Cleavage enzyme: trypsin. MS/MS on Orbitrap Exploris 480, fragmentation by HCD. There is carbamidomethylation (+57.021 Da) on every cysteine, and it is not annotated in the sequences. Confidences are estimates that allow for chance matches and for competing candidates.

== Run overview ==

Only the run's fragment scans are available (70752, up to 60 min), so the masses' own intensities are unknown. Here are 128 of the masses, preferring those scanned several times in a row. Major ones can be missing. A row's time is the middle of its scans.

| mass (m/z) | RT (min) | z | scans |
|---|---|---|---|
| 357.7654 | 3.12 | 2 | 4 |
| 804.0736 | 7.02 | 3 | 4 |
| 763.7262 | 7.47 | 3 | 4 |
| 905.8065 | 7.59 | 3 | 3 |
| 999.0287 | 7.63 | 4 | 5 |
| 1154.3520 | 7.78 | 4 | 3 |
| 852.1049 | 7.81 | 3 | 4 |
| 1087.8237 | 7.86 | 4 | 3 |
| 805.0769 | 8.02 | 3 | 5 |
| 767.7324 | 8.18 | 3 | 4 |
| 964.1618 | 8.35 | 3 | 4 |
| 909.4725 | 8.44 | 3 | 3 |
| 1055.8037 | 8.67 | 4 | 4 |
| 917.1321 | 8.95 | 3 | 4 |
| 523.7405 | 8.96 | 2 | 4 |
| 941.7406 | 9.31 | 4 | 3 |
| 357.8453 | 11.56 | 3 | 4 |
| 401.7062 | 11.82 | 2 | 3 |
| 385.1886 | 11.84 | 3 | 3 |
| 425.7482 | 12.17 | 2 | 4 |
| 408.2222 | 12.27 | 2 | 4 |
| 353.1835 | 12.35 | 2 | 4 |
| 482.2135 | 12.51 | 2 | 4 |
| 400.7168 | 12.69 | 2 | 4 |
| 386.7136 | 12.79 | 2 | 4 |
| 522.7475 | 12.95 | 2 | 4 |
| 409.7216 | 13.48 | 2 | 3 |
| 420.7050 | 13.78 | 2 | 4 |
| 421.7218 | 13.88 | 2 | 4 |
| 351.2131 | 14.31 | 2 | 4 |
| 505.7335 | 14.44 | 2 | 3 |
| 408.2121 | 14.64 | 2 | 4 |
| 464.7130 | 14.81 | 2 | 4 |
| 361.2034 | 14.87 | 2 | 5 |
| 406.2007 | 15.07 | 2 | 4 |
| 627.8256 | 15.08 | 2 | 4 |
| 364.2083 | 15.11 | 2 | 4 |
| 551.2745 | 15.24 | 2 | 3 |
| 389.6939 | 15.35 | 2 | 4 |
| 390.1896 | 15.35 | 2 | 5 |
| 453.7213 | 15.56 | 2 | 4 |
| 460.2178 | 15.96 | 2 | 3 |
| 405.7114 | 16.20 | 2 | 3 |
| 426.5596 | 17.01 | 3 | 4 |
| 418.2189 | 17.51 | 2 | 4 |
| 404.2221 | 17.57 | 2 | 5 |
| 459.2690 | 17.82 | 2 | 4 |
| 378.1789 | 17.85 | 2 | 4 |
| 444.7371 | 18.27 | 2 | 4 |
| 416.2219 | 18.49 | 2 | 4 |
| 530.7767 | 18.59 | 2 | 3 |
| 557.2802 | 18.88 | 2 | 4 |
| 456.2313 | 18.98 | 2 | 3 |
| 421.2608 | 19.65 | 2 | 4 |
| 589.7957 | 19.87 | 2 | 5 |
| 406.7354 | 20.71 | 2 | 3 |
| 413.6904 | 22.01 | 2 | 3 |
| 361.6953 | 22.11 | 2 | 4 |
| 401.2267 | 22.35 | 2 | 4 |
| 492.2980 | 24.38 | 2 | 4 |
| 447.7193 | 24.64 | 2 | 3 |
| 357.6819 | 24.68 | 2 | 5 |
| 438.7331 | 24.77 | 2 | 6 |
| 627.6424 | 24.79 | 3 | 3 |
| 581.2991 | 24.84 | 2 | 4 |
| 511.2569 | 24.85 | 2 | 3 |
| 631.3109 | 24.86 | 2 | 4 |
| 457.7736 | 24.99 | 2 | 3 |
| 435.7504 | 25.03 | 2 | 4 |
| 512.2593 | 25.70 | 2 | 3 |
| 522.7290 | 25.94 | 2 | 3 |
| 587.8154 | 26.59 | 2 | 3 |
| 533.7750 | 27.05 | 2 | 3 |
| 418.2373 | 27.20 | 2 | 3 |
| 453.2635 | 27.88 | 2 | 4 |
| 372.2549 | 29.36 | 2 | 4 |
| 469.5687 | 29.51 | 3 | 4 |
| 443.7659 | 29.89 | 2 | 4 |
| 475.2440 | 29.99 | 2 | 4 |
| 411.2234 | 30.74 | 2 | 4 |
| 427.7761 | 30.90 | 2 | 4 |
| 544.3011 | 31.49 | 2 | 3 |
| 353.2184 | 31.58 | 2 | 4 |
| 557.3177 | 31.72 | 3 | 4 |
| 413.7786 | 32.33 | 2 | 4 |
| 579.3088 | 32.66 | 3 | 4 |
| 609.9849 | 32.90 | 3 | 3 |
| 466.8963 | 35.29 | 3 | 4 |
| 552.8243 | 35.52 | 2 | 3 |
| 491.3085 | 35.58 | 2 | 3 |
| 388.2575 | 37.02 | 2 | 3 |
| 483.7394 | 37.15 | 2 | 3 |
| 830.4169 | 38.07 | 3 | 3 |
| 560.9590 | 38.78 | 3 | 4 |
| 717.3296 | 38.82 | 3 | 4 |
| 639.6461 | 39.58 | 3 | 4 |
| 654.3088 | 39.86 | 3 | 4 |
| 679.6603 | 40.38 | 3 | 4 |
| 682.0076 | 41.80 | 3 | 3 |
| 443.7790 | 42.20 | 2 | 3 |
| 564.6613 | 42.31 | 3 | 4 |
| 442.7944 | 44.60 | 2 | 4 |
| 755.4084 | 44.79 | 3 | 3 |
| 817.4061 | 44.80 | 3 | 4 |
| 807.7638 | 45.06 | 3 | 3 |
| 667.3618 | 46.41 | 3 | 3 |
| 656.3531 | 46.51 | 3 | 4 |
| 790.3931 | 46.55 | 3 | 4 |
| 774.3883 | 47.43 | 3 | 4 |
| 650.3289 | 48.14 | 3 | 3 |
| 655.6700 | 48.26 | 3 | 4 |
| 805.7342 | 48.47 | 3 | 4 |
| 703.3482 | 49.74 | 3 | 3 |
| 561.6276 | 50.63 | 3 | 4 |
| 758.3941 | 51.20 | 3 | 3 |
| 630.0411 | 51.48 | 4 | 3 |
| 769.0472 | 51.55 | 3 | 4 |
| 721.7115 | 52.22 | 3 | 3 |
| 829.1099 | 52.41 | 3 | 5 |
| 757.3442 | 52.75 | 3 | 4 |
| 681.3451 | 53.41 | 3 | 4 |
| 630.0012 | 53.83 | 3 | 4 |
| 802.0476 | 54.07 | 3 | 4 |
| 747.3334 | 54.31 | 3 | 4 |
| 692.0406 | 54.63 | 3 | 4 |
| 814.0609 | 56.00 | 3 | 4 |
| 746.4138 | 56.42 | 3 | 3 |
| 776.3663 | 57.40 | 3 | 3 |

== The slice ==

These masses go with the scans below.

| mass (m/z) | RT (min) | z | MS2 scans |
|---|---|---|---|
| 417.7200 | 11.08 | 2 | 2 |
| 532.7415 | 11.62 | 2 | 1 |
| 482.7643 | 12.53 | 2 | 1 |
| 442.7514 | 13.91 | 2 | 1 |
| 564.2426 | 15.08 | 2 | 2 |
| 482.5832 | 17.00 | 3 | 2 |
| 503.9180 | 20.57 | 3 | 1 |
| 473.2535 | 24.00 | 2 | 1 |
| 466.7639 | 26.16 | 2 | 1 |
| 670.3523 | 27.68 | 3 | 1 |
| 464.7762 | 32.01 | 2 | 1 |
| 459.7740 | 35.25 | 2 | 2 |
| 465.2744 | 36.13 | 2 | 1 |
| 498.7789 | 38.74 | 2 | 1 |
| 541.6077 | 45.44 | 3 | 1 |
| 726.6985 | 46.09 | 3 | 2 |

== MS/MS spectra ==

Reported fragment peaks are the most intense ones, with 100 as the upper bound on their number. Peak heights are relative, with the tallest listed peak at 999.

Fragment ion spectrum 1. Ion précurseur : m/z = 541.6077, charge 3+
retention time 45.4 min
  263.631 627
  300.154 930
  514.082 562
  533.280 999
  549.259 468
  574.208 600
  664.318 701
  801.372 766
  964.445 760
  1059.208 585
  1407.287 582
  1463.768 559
Putative IDs:
1. IGEIFVYHMPFNR | 90%
Annotated peaks:
ion	m/z
y4	533.280
y5	664.318
y6	801.372
y7	964.445
b3	300.154

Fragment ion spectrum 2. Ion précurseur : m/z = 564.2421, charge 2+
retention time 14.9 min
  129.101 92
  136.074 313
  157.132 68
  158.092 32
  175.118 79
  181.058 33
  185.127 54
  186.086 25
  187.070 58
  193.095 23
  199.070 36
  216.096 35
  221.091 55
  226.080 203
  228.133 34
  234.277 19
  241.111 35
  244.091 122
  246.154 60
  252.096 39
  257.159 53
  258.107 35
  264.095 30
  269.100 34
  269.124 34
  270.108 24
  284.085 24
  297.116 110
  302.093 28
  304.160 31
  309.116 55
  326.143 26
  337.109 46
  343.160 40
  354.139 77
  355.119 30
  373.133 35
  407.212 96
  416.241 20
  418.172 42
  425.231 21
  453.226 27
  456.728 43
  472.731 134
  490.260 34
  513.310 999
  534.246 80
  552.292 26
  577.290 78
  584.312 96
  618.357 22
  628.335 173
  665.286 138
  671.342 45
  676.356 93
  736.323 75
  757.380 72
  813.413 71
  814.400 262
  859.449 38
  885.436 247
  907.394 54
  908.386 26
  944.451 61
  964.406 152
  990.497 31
Putative IDs:
1. YGGNAMTEER | 99%
Annotated peaks:
ion	m/z
y1	175.118
y2	304.160
y4	534.246
y5	665.286
y6	736.323
y8	907.394
y9	964.406
b2	221.091
y1-NH3	158.092
a2	193.095
Y immonium	136.074
Apparently also in the isolation window: AIMHVSAGGTGK/2 at m/z 564.79, with b2 185.127, b4 453.226, y6 490.260, b5 552.292, y7 577.290, y8 676.356, y9 813.413, y10 944.451

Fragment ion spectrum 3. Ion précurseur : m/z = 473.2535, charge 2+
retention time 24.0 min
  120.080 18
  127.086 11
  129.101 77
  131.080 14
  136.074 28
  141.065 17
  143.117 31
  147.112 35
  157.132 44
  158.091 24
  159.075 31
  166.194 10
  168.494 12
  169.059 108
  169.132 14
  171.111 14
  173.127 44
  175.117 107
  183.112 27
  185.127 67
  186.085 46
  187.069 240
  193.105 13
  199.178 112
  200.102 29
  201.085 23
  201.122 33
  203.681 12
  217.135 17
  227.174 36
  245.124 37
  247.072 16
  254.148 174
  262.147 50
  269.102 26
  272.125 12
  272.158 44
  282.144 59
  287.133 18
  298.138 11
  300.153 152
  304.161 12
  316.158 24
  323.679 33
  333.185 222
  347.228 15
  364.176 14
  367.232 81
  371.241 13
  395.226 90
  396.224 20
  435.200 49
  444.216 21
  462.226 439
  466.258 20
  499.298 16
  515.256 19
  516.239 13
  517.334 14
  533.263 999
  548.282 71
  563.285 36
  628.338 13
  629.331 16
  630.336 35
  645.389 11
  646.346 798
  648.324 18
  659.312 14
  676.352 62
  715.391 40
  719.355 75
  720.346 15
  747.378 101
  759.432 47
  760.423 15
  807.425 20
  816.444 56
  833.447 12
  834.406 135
Putative IDs:
1. EGILAEASR | 99%
Annotated peaks:
ion	m/z
y1	175.117
y2	262.147
y3	333.185
y4	462.226
y5	533.263
y6	646.346
y6²⁺	323.679
y7	759.432
y8	816.444
b2	187.069
b3	300.153
y1-NH3	158.091
y2-NH3	245.124
y3-NH3	316.158
y4-H2O	444.216
y5-H2O	515.256
y5-NH3	516.239
y6-H2O	628.338
b2-H2O	169.059
b3-H2O	282.144
b4-H2O	395.226
b5-H2O	466.258
a2	159.075
a3	272.158
int GI-CO	143.117
int LA-CO	157.132
int GI	171.111
int LA	185.127
int IL-CO	199.178
int AE	201.085
int IL	227.174
Apparently also in the isolation window: LSAQIMER/2 at m/z 474.25, with b2 201.122, y2 304.161, y3 435.200, y4 548.282, y6 747.378, y7 834.406

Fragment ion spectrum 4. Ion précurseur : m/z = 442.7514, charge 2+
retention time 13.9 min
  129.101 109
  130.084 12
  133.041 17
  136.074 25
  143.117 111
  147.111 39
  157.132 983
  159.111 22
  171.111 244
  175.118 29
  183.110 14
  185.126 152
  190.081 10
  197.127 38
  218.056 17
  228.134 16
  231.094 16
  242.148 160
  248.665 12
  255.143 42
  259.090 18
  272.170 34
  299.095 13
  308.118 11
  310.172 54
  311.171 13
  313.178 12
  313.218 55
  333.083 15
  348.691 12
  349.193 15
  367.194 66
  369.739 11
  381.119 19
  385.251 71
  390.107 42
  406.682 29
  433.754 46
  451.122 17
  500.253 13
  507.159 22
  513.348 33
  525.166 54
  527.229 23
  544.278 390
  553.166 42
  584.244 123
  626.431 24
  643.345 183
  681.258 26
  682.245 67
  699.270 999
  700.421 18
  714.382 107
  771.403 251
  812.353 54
Putative IDs:
1. LGAVTGNPR | 90%
Annotated peaks:
ion	m/z
y1	175.118
y2	272.170
y5	544.278
y6	643.345
y7	714.382
y8	771.403
b2	171.111
b3	242.148
y2-NH3	255.143
y7-H2O²⁺	348.691
a2	143.117
int GAV	228.134

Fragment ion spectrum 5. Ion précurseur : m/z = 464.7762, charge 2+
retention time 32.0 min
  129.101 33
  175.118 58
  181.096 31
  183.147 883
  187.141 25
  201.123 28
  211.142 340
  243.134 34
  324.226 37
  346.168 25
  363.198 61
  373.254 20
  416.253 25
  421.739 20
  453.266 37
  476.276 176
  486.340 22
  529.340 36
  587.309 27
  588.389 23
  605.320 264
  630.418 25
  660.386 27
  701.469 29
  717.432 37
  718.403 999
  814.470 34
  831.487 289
Putative IDs:
1. PILELTSR | 99%
Annotated peaks:
ion	m/z
y1	175.118
y3	363.198
y4	476.276
y5	605.320
y6	718.403
y7	831.487
y7²⁺	416.253
b2	211.142
b3	324.226
b4	453.266
y3-NH3	346.168
y5-H2O	587.309
y7-NH3	814.470
a2	183.147
int LE	243.134

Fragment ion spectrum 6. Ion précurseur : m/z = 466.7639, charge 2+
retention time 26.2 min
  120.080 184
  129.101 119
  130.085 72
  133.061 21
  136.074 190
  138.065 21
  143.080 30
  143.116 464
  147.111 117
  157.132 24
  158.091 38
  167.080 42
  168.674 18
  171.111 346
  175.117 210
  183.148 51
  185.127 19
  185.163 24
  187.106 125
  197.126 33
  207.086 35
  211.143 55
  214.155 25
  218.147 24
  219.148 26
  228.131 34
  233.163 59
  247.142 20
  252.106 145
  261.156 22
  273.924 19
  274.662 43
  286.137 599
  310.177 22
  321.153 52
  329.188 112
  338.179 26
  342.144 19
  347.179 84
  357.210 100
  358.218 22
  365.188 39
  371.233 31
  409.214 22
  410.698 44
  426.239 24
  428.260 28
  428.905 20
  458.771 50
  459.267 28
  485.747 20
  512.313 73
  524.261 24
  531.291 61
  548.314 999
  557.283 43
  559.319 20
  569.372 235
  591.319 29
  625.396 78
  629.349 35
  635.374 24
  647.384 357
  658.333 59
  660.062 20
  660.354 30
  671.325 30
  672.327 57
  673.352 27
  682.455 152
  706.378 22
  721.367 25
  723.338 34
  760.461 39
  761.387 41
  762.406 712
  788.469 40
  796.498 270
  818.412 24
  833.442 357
Putative IDs:
1. VADVPIYR | 99%
Annotated peaks:
ion	m/z
y1	175.117
y2	338.179
y4	548.314
y4²⁺	274.662
y5	647.384
y6	762.406
y7	833.442
b2	171.111
b3	286.137
y1-NH3	158.091
y2-NH3	321.153
y4-NH3	531.291
a2	143.116
int PI-CO	183.148
int VP	197.126
int PI	211.143
Y immonium	136.074

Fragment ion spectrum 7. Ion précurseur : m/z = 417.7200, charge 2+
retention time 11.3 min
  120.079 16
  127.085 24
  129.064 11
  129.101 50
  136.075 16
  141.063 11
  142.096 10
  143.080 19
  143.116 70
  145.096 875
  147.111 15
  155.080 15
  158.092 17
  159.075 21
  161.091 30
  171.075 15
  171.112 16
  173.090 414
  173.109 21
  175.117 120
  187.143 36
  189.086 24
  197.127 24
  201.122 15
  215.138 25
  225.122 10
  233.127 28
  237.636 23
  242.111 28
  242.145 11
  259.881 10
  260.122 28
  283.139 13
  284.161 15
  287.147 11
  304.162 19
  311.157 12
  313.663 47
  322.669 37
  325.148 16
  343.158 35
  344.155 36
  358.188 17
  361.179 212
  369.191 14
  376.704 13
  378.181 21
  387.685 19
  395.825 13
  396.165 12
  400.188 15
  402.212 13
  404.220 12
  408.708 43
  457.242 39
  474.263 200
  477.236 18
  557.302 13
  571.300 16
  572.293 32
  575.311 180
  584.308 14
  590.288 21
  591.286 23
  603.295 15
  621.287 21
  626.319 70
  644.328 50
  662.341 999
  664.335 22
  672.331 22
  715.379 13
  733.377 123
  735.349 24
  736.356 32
Putative IDs:
1. TASTIGER | 99%
Annotated peaks:
ion	m/z
y1	175.117
y2	304.162
y3	361.179
y4	474.263
y4²⁺	237.636
y5	575.311
y6	662.341
y7	733.377
b2	173.090
b3	260.122
y1-NH3	158.092
y3-NH3	344.155
y4-NH3	457.242
y5-H2O	557.302
y6-H2O	644.328
y6-H2O²⁺	322.669
y7-H2O²⁺	358.188
b2-H2O	155.080
b3-H2O	242.111
b4-H2O	343.158
a2	145.096
prec-H2O²⁺	408.708
int AS-H2O	141.063
int IG-CO	143.116
int AS	159.075
int ST-CO	161.091
int ST-H2O	171.075
int IG	171.112
int TI-CO	187.143
int ST	189.086
int TI-H2O	197.127
int TI	215.138

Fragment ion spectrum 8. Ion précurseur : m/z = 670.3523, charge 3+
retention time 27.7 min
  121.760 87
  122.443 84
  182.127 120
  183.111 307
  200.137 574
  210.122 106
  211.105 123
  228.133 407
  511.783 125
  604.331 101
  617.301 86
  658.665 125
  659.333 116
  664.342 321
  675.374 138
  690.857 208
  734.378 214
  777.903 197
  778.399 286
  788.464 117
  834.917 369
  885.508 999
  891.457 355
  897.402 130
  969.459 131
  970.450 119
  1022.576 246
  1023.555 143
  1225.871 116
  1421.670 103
Putative IDs:
1. QVINSSTDAAHPIAGITSAR | 99%
Annotated peaks:
ion	m/z
y6	604.331
y7	675.374
y8	788.464
y9	885.508
y10	1022.576
y10²⁺	511.783
y14²⁺	690.857
y15²⁺	734.378
y16²⁺	777.903
y17²⁺	834.917
y18²⁺	891.457
b2	228.133
b2-H2O	210.122
b2-NH3	211.105
b10-H2O	969.459
b10-NH3	970.450
b13-NH3²⁺	659.333
a2	200.137
prec-H2O³⁺	664.342
y16²⁺ isotope	778.399

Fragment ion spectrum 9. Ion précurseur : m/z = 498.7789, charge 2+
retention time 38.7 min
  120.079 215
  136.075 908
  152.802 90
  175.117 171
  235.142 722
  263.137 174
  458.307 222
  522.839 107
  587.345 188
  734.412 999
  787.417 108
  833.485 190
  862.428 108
Putative IDs:
1. YVFEAVIR | 99%
Annotated peaks:
ion	m/z
y1	175.117
y4	458.307
y5	587.345
y6	734.412
y7	833.485
b2	263.137
a2	235.142
F immonium	120.079
Y immonium	136.075

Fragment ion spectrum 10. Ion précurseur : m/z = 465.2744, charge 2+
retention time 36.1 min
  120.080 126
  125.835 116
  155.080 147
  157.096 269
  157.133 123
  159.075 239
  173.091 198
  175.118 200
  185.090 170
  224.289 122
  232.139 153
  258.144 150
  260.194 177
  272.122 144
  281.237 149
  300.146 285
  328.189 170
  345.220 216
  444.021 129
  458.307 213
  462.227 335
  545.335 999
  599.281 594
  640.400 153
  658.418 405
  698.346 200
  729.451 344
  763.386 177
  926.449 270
Putative IDs:
1. EAALSLLGR | 99%
Annotated peaks:
ion	m/z
y1	175.118
y2	232.139
y3	345.220
y4	458.307
y5	545.335
y6	658.418
y7	729.451
b3	272.122
y3-NH3	328.189
y6-H2O	640.400
a2	173.091

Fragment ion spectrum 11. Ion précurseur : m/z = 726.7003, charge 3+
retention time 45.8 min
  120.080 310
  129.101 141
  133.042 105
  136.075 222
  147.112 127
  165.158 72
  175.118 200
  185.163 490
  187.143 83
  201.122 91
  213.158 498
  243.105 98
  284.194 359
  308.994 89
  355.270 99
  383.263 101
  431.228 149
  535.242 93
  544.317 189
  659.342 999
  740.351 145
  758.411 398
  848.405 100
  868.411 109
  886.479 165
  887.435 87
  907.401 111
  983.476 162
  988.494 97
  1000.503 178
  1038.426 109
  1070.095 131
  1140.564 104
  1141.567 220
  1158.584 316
Putative IDs:
1. LVAVGCFCIGTNQVDLNAAR | 99%
Annotated peaks:
ion	m/z
y1	175.118
y4	431.228
y5	544.317
y6	659.342
y7	758.411
y8	886.479
y9	1000.503
y11	1158.584
y18²⁺	983.476
b2	213.158
b3	284.194
b4	383.263
b8	907.401
y11-H2O	1140.564
y11-NH3	1141.567
a2	185.163
a4	355.270
int NQ	243.105
F immonium	120.080
C(cam) immonium	133.042

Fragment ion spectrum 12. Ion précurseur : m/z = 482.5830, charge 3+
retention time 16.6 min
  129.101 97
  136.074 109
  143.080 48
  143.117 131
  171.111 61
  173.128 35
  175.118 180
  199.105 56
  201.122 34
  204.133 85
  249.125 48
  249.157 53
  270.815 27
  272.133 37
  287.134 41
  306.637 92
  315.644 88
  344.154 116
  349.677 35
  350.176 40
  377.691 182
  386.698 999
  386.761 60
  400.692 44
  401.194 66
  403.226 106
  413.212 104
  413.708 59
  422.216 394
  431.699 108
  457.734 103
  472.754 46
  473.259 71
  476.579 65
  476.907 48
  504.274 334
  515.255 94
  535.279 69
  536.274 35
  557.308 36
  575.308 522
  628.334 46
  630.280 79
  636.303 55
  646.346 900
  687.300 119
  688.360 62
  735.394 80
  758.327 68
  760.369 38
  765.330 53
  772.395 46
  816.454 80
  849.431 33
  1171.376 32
Putative IDs:
1. RN[Deamidated]DKDGIAATVER | 99%
Annotated peaks:
ion	m/z
y1	175.118
y3	403.226
y4	504.274
y5	575.308
y6	646.346
y8	816.454
b2	272.133
b4	515.255
b5	630.280
b5²⁺	315.644
b6	687.300
b6²⁺	344.154
b7²⁺	400.692
b12²⁺	636.303
y2-NH3	287.134
y6-H2O	628.334
y9-NH3²⁺	457.734
b4-H2O²⁺	249.125
b5-H2O²⁺	306.637
prec-H2O³⁺	476.579
prec-NH3³⁺	476.907
int AA	143.080
int GI-CO	143.117
int GI	171.111
int TV-CO	173.128
int TV	201.122

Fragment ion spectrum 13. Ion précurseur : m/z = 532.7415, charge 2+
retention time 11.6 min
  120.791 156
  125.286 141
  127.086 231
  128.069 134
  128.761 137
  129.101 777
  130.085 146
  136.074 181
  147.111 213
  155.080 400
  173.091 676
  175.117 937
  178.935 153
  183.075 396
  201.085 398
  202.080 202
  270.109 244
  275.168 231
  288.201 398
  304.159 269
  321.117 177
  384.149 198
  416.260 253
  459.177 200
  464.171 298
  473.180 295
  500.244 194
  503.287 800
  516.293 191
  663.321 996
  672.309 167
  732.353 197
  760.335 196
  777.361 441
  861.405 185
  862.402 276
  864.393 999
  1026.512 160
Putative IDs:
1. EASNCSQLR | 99%
Annotated peaks:
ion	m/z
y1	175.117
y2	288.201
y3	416.260
y4	503.287
y5	663.321
y6	777.361
y7	864.393
b2	201.085
y6-NH3	760.335
b2-H2O	183.075
b3-H2O	270.109
b4-H2O	384.149
a2	173.091
int SN	202.080

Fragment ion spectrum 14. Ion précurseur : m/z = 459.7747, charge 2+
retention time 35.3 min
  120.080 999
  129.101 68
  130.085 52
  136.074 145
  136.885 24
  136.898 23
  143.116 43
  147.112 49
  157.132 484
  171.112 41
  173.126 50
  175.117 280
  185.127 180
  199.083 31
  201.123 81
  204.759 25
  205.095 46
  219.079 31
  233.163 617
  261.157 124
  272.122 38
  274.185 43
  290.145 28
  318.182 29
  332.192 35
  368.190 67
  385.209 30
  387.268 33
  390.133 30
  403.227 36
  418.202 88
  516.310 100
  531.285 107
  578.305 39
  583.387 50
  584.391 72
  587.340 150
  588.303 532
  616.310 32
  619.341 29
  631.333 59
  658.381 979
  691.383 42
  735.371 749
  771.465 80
Putative IDs:
1. FIAAELVR | 50%
2. FLAAELVR | 50%
Mass alone cannot separate the I and L versions.
Annotated peaks under the best match:
ion	m/z
y1	175.117
y2	274.185
y3	387.268
y4	516.310
y5	587.340
y6	658.381
y7	771.465
b2	261.157
b3	332.192
b4	403.227
a2	233.163
int IA-CO	157.132
int IA	185.127
int AAE	272.122
F immonium	120.080

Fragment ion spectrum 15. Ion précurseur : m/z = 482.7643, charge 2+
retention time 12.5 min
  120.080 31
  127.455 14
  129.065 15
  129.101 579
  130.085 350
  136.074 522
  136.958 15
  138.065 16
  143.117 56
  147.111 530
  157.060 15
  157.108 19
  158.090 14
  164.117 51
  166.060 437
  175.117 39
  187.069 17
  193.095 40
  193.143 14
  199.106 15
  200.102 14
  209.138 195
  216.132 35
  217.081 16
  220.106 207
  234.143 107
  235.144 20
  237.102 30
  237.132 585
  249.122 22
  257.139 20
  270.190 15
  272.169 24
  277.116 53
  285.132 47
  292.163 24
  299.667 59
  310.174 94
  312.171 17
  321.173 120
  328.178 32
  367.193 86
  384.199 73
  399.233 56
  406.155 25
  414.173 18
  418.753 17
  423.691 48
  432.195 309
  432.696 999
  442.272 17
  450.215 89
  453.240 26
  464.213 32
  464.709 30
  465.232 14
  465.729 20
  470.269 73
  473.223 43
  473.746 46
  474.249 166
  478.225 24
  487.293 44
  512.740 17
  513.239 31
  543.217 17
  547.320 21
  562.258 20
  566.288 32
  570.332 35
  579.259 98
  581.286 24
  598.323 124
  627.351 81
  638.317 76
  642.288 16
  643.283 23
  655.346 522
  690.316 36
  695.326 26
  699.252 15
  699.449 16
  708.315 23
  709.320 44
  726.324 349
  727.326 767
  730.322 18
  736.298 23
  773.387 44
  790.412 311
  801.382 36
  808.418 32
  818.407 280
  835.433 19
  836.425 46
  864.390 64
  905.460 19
Putative IDs:
1. RLEAQGYK | 99%
Annotated peaks:
ion	m/z
y1	147.111
y2	310.174
y3	367.193
y5	566.288
y6	695.326
y7	808.418
b2	270.190
b3	399.233
b4	470.269
b5	598.323
b5²⁺	299.667
b6	655.346
b6²⁺	328.178
b7	818.407
y1-H2O	129.101
y1-NH3	130.085
y2-H2O	292.163
y4-NH3	478.225
y7-H2O	790.412
b4-NH3	453.240
b6-NH3	638.317
b7-NH3	801.382
a4	442.272
a5	570.332
a6	627.351
prec-NH3²⁺	474.249
Y immonium	136.074
Apparently also in the isolation window: VHFEESSK/2 at m/z 481.73, with y2 234.143, b2 237.132, y3 321.173, b3 384.199, y4 450.215, b4 513.239, y5 579.259, y6 726.324

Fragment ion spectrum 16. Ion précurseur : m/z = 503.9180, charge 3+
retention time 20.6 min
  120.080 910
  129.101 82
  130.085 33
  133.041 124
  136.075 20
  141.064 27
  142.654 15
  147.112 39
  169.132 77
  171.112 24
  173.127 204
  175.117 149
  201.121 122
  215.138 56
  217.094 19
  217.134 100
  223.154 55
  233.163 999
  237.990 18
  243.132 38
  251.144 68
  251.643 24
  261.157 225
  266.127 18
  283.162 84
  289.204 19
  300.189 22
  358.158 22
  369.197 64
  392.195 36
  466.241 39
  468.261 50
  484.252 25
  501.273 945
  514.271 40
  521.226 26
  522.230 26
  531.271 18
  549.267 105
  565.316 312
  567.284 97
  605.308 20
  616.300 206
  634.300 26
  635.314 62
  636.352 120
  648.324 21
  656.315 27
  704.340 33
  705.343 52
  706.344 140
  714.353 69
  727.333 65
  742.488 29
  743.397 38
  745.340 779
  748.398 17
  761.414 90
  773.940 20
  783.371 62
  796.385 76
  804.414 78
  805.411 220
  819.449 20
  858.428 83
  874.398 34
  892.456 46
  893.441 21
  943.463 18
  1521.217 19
Putative IDs:
1. HIGGTTFCAPVGHR | 99%
Annotated peaks:
ion	m/z
y1	175.117
y3	369.197
y4	468.261
y5	565.316
y5²⁺	283.162
y6	636.352
y7	796.385
y8	943.463
b2	251.144
b5	466.241
b6	567.284
b7	714.353
b6-H2O	549.267
a2	223.154
F immonium	120.080
C(cam) immonium	133.041

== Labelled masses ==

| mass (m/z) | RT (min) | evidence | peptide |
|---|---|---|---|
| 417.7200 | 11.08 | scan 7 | TASTIGER |
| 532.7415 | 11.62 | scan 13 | EASNCSQLR |
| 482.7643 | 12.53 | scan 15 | RLEAQGYK |
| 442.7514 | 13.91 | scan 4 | LGAVTGNPR |
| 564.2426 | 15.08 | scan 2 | YGGNAMTEER |
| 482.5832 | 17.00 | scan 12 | RN[Deamidated]DKDGIAATVER |
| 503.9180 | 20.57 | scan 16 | HIGGTTFCAPVGHR |
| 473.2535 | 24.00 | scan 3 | EGILAEASR |
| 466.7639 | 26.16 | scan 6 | VADVPIYR |
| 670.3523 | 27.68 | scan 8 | QVINSSTDAAHPIAGITSAR |
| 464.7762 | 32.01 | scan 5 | PILELTSR |
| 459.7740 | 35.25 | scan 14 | FIAAELVR (I or L uncertain) |
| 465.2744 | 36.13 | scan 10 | EAALSLLGR |
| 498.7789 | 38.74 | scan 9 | YVFEAVIR |
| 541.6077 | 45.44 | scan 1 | IGEIFVYHMPFNR |
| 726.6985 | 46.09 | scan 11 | LVAVGCFCIGTNQVDLNAAR |